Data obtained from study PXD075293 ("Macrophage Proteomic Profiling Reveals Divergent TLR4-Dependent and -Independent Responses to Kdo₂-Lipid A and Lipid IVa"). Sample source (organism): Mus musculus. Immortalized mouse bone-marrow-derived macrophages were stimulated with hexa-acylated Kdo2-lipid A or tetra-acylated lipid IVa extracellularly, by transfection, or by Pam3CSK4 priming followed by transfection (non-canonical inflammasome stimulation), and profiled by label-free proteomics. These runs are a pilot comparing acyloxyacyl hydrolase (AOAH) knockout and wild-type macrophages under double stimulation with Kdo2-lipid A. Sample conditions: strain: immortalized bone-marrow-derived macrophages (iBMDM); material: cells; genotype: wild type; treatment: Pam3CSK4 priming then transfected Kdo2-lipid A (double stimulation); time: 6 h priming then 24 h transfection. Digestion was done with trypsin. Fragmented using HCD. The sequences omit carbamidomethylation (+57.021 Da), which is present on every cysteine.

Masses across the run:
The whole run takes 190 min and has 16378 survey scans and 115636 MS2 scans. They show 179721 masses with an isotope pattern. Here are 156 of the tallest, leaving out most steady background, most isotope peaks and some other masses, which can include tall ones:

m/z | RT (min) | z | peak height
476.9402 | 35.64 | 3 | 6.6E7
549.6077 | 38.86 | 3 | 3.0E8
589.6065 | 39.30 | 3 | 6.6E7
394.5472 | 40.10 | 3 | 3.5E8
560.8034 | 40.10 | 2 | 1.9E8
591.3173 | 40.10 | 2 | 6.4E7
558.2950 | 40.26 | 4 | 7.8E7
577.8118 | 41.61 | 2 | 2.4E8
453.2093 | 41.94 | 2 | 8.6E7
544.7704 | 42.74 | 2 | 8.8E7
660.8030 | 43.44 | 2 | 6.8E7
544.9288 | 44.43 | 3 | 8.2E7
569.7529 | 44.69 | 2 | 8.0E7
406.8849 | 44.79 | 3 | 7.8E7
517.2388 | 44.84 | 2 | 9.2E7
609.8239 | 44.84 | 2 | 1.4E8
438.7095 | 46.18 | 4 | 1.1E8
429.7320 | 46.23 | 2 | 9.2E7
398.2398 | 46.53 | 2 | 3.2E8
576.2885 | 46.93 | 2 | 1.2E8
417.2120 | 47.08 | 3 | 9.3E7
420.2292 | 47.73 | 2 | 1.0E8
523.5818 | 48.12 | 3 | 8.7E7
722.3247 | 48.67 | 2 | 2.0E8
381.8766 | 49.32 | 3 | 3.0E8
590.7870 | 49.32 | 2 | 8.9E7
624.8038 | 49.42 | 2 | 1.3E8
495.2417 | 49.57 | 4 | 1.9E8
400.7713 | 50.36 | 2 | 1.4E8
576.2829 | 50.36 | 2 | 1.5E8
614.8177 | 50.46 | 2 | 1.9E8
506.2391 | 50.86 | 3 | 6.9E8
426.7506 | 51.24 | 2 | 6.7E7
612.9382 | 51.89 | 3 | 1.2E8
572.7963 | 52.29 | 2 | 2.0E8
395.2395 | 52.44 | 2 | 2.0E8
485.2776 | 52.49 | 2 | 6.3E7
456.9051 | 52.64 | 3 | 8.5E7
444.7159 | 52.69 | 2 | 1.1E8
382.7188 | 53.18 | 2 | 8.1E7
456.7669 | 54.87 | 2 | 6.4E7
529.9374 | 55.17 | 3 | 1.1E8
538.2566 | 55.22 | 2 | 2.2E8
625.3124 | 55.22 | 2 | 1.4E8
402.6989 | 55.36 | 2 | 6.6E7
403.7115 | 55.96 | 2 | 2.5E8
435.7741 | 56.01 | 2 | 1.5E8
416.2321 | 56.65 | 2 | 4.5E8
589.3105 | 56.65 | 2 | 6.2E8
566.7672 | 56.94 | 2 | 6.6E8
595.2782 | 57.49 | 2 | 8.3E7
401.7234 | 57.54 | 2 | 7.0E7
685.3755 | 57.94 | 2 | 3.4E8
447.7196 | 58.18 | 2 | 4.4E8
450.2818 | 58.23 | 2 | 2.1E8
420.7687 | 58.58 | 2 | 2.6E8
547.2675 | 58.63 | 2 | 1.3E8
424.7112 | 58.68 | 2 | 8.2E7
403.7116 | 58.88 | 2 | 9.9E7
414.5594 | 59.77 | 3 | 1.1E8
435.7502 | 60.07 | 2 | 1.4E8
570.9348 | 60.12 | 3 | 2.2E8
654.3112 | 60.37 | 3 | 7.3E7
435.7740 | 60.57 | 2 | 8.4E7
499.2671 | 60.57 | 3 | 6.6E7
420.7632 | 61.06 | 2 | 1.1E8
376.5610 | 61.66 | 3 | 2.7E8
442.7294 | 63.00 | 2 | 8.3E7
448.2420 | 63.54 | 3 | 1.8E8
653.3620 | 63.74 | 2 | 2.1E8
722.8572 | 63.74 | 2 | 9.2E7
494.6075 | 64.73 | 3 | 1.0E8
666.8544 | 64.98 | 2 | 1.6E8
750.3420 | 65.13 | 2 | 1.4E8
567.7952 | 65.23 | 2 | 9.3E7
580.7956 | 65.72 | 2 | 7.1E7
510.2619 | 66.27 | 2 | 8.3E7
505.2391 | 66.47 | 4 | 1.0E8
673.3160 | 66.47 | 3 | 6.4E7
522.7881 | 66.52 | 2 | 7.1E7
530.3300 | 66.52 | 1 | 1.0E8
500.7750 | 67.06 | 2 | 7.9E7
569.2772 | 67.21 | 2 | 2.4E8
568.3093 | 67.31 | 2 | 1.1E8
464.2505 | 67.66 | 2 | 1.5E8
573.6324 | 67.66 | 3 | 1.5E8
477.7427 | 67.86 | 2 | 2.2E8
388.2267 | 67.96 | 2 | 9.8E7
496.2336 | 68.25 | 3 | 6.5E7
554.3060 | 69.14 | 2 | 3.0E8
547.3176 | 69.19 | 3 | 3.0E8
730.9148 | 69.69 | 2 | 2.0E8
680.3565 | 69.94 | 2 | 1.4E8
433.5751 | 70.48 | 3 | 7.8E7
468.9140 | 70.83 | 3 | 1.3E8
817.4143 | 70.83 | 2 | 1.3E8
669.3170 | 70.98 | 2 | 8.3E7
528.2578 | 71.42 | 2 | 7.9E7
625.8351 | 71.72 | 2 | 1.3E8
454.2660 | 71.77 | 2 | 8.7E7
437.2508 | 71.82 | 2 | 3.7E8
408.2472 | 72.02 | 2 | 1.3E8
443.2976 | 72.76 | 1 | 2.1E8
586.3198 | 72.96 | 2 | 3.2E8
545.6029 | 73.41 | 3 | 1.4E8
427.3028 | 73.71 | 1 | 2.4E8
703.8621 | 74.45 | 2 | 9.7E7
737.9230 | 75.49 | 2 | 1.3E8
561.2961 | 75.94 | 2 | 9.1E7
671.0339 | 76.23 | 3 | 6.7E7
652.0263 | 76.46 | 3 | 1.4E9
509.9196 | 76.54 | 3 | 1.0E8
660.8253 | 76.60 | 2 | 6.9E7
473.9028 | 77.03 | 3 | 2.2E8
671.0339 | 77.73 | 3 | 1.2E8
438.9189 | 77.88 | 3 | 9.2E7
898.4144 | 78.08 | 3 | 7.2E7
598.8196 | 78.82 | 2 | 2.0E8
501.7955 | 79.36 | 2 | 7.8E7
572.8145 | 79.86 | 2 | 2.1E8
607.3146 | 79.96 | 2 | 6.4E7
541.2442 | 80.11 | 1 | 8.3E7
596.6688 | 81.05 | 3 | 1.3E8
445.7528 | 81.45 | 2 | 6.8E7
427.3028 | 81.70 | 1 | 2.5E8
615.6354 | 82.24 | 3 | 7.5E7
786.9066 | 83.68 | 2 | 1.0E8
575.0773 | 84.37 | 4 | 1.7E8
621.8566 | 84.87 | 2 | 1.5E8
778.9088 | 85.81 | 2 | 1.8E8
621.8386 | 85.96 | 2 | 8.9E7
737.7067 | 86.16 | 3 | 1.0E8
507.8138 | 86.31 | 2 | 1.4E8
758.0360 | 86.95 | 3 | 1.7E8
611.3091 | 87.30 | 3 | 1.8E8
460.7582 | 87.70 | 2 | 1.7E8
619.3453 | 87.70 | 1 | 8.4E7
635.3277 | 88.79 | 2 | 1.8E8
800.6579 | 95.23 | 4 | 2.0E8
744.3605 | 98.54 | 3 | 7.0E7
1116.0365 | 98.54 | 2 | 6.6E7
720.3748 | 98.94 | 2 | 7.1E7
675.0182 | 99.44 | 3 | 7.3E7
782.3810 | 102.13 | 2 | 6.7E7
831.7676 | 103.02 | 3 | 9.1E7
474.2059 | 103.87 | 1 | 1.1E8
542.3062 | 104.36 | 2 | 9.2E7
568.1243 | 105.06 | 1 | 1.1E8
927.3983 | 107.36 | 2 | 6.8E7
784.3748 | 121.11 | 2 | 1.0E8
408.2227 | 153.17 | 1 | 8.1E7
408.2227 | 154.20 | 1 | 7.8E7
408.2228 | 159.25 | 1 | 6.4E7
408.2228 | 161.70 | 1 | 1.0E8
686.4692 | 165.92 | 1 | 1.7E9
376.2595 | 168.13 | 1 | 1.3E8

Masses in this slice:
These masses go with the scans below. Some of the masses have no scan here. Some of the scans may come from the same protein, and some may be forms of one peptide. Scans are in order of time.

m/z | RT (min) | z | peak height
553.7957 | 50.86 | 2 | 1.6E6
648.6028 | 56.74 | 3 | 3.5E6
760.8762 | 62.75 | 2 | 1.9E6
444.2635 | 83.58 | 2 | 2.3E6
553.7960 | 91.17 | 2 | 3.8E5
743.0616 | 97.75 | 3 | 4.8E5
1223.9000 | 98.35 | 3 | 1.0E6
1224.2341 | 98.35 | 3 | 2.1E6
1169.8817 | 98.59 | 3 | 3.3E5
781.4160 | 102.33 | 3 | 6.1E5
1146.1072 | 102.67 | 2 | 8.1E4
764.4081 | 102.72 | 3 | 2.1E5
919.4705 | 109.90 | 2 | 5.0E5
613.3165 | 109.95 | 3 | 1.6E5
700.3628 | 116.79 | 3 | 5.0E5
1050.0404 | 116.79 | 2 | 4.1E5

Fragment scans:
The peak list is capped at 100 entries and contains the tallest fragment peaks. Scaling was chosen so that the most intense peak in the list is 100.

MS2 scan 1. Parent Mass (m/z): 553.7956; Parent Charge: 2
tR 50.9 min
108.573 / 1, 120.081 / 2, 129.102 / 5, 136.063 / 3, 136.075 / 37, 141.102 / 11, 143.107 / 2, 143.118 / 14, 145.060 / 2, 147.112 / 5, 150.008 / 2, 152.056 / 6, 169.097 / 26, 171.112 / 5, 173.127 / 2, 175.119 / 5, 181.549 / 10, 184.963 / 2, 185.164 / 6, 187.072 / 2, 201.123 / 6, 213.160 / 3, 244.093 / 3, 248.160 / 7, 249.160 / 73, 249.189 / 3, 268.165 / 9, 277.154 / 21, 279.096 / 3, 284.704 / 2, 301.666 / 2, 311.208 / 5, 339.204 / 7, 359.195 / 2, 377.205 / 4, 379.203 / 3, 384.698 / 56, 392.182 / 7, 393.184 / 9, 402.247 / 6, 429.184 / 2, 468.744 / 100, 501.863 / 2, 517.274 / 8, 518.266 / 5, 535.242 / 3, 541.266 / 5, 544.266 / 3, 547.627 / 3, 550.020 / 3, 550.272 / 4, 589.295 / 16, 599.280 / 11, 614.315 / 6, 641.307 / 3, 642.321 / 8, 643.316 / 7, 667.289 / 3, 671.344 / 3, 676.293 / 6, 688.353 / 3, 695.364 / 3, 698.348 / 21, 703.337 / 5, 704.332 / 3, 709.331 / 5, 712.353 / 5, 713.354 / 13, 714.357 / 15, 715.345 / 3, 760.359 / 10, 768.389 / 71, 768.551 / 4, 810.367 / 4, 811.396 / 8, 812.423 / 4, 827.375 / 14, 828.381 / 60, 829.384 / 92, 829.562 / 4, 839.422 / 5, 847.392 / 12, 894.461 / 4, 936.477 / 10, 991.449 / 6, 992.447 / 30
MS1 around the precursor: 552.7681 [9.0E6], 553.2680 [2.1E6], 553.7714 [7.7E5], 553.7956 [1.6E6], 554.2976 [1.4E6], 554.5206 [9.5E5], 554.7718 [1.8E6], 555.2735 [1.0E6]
Putative peptide: GLPAPGPGPTDK, probability 99%
From: Actin nucleation-promoting factor WAS (Was, P70315)
Annotated peaks:
129.102,y1-H2O
143.118,a2
147.112,y1
171.112,b2
268.165,b3
311.208,a4
339.204,b4
384.698,y8²⁺
468.744,y10²⁺
614.315,y6
671.344,y7
768.389,y8
839.422,y9
936.477,y10

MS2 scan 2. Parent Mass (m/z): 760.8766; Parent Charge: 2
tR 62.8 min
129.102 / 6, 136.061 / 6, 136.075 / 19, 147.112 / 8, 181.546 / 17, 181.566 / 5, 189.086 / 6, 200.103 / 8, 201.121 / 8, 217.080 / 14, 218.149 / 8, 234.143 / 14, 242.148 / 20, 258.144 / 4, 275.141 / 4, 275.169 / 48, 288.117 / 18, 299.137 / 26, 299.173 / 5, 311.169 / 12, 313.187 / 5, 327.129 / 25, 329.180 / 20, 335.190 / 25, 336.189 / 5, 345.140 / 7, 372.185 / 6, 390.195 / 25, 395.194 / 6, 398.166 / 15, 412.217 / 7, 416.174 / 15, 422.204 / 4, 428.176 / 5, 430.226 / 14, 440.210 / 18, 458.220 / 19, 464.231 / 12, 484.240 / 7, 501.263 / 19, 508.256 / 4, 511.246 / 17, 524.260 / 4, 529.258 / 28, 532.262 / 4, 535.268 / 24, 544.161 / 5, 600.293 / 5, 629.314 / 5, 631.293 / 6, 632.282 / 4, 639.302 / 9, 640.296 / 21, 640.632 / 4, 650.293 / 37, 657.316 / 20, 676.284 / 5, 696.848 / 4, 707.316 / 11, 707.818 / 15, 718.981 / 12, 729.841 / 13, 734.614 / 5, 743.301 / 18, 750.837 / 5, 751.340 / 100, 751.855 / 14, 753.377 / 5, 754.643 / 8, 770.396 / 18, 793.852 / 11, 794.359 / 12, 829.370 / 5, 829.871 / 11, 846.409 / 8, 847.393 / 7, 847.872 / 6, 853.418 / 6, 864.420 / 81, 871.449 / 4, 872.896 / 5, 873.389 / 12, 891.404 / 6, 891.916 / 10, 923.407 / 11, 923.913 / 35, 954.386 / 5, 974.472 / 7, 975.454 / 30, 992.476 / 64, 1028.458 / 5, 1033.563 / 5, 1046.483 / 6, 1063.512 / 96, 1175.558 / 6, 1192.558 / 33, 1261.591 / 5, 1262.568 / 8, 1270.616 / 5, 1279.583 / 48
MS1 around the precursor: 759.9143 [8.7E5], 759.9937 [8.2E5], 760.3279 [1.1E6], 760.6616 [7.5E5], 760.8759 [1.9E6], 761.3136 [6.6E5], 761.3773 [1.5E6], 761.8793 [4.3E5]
Putative peptide: AGISEAQLTDAETSK, probability 99%
From: Actin nucleation-promoting factor WAS (Was, P70315)
Annotated peaks:
129.102,y1-H2O
147.112,y1
189.086,internal-TS
200.103,internal-AQ
201.121,internal-IS
217.080,internal-SE
234.143,y2
242.148,b3
258.144,internal-GIS
288.117,internal-SEA
311.169,b4-H2O
329.180,b4
335.190,y3
416.174,internal-SEAQ
430.226,a5
440.210,b5-H2O
458.220,b5
464.231,y4
501.263,a6
511.246,b6-H2O
529.258,b6
532.262,y10²⁺
535.268,y5
631.293,y12-H2O²⁺
632.282,y6-H2O
639.302,b7-H2O
640.296,y12²⁺
650.293,y6
657.316,b7
696.848,y13²⁺
751.340,y7
751.855,parent-H2O²⁺
753.377,b8-NH3
770.396,b8
846.409,y8-H2O
847.393,y8-NH3
864.420,y8
871.449,b9
974.472,y9-H2O
975.454,y9-NH3
992.476,y9
1046.483,y10-NH3
1063.512,y10
1192.558,y11
1261.591,y12-H2O
1262.568,y12-NH3
1279.583,y12

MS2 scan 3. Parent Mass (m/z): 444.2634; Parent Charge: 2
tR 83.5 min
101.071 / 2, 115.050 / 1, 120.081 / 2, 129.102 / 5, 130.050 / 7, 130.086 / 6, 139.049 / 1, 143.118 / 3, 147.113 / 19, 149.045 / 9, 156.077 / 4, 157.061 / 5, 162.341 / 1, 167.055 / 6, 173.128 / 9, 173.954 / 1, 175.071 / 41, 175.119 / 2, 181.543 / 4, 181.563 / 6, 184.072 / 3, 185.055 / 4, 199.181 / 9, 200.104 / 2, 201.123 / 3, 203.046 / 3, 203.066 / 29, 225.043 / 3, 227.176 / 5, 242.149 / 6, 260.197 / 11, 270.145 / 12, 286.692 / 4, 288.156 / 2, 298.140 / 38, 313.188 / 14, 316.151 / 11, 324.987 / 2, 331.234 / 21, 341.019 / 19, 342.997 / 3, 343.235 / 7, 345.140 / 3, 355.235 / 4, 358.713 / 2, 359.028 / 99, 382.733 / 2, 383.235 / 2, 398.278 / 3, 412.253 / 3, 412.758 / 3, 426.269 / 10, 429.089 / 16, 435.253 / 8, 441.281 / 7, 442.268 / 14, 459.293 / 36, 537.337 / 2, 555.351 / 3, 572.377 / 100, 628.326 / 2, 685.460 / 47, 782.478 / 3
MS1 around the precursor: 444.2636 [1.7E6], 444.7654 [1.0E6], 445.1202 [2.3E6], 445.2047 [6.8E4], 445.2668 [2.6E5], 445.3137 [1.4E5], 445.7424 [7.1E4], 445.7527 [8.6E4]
Putative peptide: DSLLQALK, probability 99%
From: Apoptosis-associated speck-like protein containing a CARD (Pycard, Q9EPB4) (or a close relative)
Annotated peaks:
101.071,imm Q
129.102,y1-H2O
130.086,y1-NH3
147.113,y1
173.128,internal-SL-CO
175.071,a2
185.055,b2-H2O
199.181,internal-LL-CO
200.104,internal-QA
201.123,internal-SL
203.066,b2
227.176,internal-LL
242.149,internal-LQ
260.197,y2
286.692,y5²⁺
288.156,a3
298.140,b3-H2O
313.188,internal-LQA
316.151,b3
331.234,y3
343.235,y6²⁺
355.235,internal-LLQ
426.269,internal-LLQA
441.281,y4-H2O
442.268,y4-NH3
459.293,y4
555.351,y5-NH3
572.377,y5
628.326,b6
685.460,y6

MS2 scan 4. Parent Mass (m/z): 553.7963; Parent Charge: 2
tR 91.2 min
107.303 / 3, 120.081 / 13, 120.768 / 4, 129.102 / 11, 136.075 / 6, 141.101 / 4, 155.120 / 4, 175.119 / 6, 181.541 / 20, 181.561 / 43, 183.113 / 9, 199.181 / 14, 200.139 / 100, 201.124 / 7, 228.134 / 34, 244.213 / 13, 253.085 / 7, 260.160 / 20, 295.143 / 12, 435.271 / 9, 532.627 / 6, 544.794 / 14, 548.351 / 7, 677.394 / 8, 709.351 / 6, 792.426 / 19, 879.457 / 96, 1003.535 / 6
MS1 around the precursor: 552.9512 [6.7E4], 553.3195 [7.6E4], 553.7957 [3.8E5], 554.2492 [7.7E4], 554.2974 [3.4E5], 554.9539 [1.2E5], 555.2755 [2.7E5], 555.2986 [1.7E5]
Putative peptide: NLSDEIFLR, probability 99%
From: Transmembrane glycoprotein NMB (Gpnmb, Q99P91)
Annotated peaks:
120.081,imm F
175.119,y1
183.113,internal-LS-H2O
200.139,a2
201.124,internal-LS
228.134,b2
435.271,y3
544.794,parent-H2O²⁺
548.351,y4
677.394,y5
792.426,y6
879.457,y7

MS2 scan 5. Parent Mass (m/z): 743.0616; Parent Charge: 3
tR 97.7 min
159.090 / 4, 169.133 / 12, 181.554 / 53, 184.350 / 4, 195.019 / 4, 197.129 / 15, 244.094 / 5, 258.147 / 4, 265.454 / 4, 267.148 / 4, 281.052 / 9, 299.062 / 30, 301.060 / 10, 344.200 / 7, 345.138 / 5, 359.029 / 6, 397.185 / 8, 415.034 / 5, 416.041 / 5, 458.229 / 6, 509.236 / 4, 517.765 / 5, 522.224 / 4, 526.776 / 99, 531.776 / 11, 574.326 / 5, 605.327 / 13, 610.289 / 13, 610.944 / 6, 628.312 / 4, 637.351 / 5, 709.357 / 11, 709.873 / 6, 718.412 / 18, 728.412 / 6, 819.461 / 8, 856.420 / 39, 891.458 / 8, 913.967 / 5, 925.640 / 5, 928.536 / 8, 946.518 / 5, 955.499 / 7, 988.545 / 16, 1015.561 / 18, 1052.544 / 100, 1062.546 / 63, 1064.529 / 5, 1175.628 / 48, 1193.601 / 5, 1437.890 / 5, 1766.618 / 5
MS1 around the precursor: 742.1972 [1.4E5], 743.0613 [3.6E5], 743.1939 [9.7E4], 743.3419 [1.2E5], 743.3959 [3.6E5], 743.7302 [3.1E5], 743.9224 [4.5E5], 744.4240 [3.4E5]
Putative peptide: KDVYVITDQIPVFVTM(ox)SQK, probability 99%
From: Transmembrane glycoprotein NMB (Gpnmb, Q99P91)
Annotated peaks:
169.133,internal-PV-CO
197.129,internal-PV
244.094,internal-DQ
258.147,y2-NH3
344.200,internal-PVF
345.138,internal-TDQ
509.236,y4
517.765,y9-H2O²⁺
526.776,y9²⁺
531.776,b9²⁺
605.327,b5
610.289,y5
709.357,y6
718.412,b6
819.461,b7
856.420,y7
955.499,y8
988.545,y9-CH4SO
1052.544,y9
1062.546,b9
1175.628,b10

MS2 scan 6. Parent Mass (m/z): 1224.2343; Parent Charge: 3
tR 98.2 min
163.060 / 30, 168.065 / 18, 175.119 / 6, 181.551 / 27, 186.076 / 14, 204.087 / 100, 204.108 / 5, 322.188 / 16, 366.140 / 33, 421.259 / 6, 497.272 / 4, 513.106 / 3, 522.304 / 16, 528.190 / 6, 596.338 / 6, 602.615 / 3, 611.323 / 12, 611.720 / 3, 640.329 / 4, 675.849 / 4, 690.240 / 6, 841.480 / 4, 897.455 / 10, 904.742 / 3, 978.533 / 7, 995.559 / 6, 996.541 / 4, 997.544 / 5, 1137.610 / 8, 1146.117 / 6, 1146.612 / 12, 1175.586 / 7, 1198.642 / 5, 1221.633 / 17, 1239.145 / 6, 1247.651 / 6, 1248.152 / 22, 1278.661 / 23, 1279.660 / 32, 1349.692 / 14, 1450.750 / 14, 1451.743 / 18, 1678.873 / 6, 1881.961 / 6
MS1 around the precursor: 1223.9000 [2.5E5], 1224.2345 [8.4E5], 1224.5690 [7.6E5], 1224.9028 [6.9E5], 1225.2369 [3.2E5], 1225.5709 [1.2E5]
Putative peptide: VSINTVN(HexNAc2Hex6)LTAGPQVM(ox)EVTVFR with an M+1 precursor, probability 90%
From: Transmembrane glycoprotein NMB (Gpnmb, Q99P91)
Annotated peaks:
168.065,HexNAc-2H2O
175.119,y1
186.076,HexNAc-H2O
204.087,HexNAc
322.188,y2
366.140,HexHexNAc
421.259,y3
497.272,b5-H2O
522.304,y4
528.190,Hex2HexNAc
596.338,b6-H2O
611.323,y10²⁺
841.480,b8
897.455,y7
995.559,b10-H2O
996.541,b10-NH3
997.544,b10-NH3 M+1
1146.117,Y0²⁺
1146.612,Y0²⁺ M+1
1221.633,y10
1247.651,Y1²⁺
1248.152,Y1²⁺ M+1
1278.661,y11
1279.660,y11 M+1
1349.692,y12
1450.750,y13
1451.743,y13 M+1

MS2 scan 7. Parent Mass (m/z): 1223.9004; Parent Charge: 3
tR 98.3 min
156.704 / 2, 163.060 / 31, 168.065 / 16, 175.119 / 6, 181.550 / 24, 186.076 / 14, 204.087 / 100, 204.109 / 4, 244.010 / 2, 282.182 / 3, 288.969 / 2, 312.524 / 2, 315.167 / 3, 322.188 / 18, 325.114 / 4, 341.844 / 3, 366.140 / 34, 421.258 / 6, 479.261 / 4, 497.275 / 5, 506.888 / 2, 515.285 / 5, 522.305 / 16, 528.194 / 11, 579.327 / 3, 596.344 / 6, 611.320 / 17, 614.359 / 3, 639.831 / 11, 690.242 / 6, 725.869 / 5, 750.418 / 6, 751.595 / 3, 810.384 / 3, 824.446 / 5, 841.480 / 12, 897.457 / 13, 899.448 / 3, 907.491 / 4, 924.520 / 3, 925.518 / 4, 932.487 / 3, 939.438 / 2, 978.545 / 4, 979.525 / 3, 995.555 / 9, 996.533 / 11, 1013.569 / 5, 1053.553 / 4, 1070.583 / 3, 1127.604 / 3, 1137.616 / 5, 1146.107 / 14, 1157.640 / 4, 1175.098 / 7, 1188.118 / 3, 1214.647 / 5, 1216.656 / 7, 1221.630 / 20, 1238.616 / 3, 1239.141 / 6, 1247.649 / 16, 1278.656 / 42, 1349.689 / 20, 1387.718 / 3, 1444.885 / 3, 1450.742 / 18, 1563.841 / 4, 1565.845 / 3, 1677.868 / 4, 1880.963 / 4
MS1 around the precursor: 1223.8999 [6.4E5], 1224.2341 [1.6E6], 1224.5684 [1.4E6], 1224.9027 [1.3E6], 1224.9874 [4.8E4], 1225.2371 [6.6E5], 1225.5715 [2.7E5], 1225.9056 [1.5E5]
Putative peptide: VSINTVN(HexNAc2Hex6)LTAGPQVM(ox)EVTVFR, probability 90%
From: Transmembrane glycoprotein NMB (Gpnmb, Q99P91)
Annotated peaks:
168.065,HexNAc-2H2O
175.119,y1
186.076,HexNAc-H2O
204.087,HexNAc
282.182,b3-H2O
315.167,internal-SIN
322.188,y2
366.140,HexHexNAc
421.258,y3
497.275,b5-H2O
515.285,b5
522.305,y4
528.194,Hex2HexNAc
596.344,b6-H2O
611.320,y10²⁺
614.359,b6
639.831,y11²⁺
725.869,y13²⁺
750.418,y6
824.446,b8-NH3
841.480,b8
897.457,y7
924.520,b9-H2O
995.555,b10-H2O
996.533,y8
1013.569,b10
1053.553,b11-NH3
1070.583,b11
1146.107,Y0²⁺
1157.640,y10-CH4SO
1221.630,y10
1247.649,Y1²⁺
1278.656,y11
1349.689,y12
1450.742,y13
1563.841,y14
1677.868,y15

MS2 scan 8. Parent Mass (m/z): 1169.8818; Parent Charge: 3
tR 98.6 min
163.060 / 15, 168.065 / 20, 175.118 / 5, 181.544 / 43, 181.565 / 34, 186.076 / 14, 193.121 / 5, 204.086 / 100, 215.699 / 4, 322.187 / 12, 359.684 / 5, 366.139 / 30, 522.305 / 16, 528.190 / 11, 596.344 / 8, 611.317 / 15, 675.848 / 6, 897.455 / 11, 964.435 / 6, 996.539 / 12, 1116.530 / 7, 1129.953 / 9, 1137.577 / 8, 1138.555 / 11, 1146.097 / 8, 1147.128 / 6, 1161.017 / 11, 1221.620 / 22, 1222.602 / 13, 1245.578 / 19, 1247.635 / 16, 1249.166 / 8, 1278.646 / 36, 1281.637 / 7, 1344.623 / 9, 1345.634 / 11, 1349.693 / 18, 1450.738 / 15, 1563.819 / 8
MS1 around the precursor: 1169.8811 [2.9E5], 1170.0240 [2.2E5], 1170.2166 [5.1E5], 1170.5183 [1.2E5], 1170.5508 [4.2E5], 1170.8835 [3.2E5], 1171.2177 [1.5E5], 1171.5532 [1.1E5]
Putative peptide: VSINTVN(HexNAc2Hex5)LTAGPQVM(ox)EVTVFR, probability 90%
From: Transmembrane glycoprotein NMB (Gpnmb, Q99P91)
Annotated peaks:
168.065,HexNAc-2H2O
175.118,y1
186.076,HexNAc-H2O
204.086,HexNAc
322.187,y2
366.139,HexHexNAc
522.305,y4
528.190,Hex2HexNAc
596.344,b6-H2O
611.317,y10²⁺
897.455,y7
996.539,b10-NH3
1146.097,Y0²⁺
1221.620,y10
1247.635,Y1²⁺
1278.646,y11
1349.693,y12
1450.738,y13
1563.819,y14

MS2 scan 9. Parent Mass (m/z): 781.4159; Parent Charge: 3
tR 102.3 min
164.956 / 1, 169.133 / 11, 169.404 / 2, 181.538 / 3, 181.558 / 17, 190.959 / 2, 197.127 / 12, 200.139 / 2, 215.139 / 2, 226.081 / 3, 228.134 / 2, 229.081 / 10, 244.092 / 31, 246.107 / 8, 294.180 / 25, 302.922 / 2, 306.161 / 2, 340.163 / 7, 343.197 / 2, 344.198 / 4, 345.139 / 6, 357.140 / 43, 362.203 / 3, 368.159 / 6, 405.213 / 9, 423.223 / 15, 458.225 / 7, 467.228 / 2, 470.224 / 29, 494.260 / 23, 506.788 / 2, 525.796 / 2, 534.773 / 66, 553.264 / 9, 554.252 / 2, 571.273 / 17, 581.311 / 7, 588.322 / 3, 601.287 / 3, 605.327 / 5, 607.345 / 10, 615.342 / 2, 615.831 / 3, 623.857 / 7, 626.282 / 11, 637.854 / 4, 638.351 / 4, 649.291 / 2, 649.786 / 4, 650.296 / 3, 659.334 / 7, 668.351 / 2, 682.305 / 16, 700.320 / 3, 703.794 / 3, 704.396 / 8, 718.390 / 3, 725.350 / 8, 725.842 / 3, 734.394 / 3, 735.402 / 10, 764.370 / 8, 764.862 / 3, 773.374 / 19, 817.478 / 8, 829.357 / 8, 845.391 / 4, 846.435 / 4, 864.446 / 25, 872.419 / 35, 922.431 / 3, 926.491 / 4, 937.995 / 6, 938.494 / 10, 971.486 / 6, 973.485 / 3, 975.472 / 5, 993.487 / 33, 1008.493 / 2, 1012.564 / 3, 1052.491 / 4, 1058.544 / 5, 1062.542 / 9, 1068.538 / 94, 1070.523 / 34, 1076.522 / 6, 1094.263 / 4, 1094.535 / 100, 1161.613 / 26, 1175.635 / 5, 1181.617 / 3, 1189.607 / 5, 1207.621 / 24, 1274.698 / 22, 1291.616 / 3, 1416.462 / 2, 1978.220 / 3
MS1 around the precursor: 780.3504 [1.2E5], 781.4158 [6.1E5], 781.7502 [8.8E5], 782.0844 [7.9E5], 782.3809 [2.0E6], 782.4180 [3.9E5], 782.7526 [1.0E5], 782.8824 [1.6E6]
Putative peptide: VKDVYVITDQIPVFVTM(diox)SQK, probability 90%
From: Transmembrane glycoprotein NMB (Gpnmb, Q99P91)
Annotated peaks:
343.197,b3
344.198,internal-PVF
345.139,internal-TDQ
362.203,y3
458.225,internal-ITDQ
534.773,y9²⁺
581.311,b10²⁺
605.327,b5
626.282,y5
637.854,b11²⁺
638.351,b11²⁺ M+1
704.396,b6
725.350,y6
817.478,b7
872.419,y7
971.486,y8
1068.538,y9
1161.613,b10
1181.617,y10
1274.698,b11

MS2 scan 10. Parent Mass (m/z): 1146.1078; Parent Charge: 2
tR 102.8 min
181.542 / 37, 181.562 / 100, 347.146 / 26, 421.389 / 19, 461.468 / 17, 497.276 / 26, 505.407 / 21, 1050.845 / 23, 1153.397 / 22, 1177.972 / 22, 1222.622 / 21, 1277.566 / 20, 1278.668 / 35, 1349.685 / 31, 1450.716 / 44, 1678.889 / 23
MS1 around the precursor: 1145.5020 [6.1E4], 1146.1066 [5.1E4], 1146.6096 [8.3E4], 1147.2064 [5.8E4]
Putative peptide: VSINTVNLTAGPQVM(ox)EVTVFR, probability 60%
From: Transmembrane glycoprotein NMB (Gpnmb, Q99P91), if the peptide is right
Annotated peaks:
497.276,b5-H2O
1278.668,y11
1349.685,y12
1450.716,y13

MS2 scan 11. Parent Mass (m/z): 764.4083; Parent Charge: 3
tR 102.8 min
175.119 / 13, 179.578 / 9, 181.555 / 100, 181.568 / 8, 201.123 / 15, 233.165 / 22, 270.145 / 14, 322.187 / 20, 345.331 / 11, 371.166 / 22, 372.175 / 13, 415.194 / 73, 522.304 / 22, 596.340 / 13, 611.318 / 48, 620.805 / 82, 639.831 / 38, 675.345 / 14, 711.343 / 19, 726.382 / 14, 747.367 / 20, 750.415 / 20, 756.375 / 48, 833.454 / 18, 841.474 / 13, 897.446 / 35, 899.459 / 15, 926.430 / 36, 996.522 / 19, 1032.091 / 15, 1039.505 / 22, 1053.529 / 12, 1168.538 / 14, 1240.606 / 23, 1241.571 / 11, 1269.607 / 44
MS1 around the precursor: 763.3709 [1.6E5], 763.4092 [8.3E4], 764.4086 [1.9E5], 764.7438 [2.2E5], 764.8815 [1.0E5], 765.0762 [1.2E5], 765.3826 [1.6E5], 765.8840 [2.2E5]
Putative peptide: VSINTVNLTAGPQVM(ox)EVTVFR, probability 99%
From: Transmembrane glycoprotein NMB (Gpnmb, Q99P91)
Annotated peaks:
175.119,y1
322.187,y2
522.304,y4
596.340,b6-H2O
611.318,y10²⁺
639.831,y11²⁺
675.345,y12²⁺
750.415,y6
833.454,y7-CH4SO
841.474,b8
897.446,y7
996.522,y8

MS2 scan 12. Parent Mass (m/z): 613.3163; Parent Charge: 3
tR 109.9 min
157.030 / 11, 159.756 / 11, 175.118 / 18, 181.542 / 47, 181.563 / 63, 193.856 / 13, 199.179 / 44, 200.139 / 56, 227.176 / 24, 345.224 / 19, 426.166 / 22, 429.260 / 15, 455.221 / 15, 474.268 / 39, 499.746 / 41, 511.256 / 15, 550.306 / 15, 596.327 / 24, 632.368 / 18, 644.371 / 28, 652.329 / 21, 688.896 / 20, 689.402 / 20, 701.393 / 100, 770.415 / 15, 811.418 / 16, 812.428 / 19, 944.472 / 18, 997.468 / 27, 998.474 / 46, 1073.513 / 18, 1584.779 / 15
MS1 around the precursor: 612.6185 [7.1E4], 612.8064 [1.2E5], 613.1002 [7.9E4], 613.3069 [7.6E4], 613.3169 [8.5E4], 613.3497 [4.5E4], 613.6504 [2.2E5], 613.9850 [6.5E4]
Putative peptide: LIYDFIEDQGGLEAVR, probability 99%
From: Actin nucleation-promoting factor WAS (Was, P70315)
Annotated peaks:
175.118,y1
199.179,a2
227.176,b2
345.224,y3
426.166,internal-YDF
474.268,y4
644.371,y6
652.329,b5
701.393,y7
812.428,y8-NH3
944.472,y9
1073.513,y10

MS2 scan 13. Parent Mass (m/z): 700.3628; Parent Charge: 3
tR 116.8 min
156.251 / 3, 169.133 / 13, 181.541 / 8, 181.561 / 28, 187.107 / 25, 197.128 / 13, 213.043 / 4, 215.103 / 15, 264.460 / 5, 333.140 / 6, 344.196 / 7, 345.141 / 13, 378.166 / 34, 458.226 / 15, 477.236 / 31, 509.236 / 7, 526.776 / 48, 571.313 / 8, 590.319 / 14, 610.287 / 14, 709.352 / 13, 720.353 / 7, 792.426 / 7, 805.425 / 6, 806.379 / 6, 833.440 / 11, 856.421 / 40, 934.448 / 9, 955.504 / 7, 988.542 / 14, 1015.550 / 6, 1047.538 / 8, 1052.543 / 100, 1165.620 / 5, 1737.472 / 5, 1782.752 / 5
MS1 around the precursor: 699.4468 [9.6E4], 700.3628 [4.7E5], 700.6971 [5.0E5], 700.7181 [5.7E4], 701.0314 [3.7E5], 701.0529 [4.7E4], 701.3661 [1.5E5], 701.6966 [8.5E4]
Compared with scan 5, the neutral mass is about 128.10 Da lighter. Recurring here: scan 5's y4, y5, y6, y7, y8, y9 and y9²⁺. Shifted by that mass: that scan's b5 to 477.236 (b4 here), b6 to 590.319 (b5 here), b9 to 934.448 (b8 here), b10 to 1047.538 (b9 here).
Putative peptide: DVYVITDQIPVFVTM(ox)SQK, probability 99%
From: Transmembrane glycoprotein NMB (Gpnmb, Q99P91)
Annotated peaks:
169.133,internal-PV-CO
187.107,a2
197.128,internal-PV
215.103,b2
344.196,y3-H2O
345.141,internal-TDQ
378.166,b3
458.226,internal-ITDQ
477.236,b4
509.236,y4
526.776,y9²⁺
590.319,b5
610.287,y5
709.352,y6
792.426,y7-CH4SO
856.421,y7
934.448,b8
955.504,y8
988.542,y9-CH4SO
1047.538,b9
1052.543,y9
1165.620,y10

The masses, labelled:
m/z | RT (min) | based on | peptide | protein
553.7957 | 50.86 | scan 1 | GLPAPGPGPTDK | Was
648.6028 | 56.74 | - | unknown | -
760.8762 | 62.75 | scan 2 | AGISEAQLTDAETSK | Was
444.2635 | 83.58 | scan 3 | DSLLQALK | Pycard (or a close relative)
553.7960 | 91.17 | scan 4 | NLSDEIFLR | Gpnmb
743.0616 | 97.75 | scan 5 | KDVYVITDQIPVFVTM(ox)SQK | Gpnmb
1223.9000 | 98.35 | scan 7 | VSINTVN(HexNAc2Hex6)LTAGPQVM(ox)EVTVFR | Gpnmb
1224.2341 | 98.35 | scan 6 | VSINTVN(HexNAc2Hex6)LTAGPQVM(ox)EVTVFR with an M+1 precursor | Gpnmb
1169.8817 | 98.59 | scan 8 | VSINTVN(HexNAc2Hex5)LTAGPQVM(ox)EVTVFR | Gpnmb
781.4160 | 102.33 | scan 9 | VKDVYVITDQIPVFVTM(diox)SQK | Gpnmb
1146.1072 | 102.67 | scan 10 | VSINTVNLTAGPQVM(ox)EVTVFR (uncertain) | Gpnmb, if the peptide is right
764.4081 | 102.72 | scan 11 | VSINTVNLTAGPQVM(ox)EVTVFR | Gpnmb
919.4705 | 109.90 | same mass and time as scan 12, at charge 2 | LIYDFIEDQGGLEAVR | Was
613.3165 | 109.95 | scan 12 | LIYDFIEDQGGLEAVR | Was
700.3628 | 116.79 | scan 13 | DVYVITDQIPVFVTM(ox)SQK | Gpnmb
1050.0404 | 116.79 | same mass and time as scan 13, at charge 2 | DVYVITDQIPVFVTM(ox)SQK | Gpnmb

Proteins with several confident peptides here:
- Scans 1, 2 and 12: 3 peptides of Actin nucleation-promoting factor WAS (Was, P70315). These scans cover residues 216-227 and 276-306 of its 520 residues.
- Scans 4, 5, 6, 7, 8, 9, 11 and 13: 5 peptides of Transmembrane glycoprotein NMB (Gpnmb, Q99P91). These scans cover residues 194-214, 226-245 and 249-257 of its 574 residues. Scan 10 may belong here too.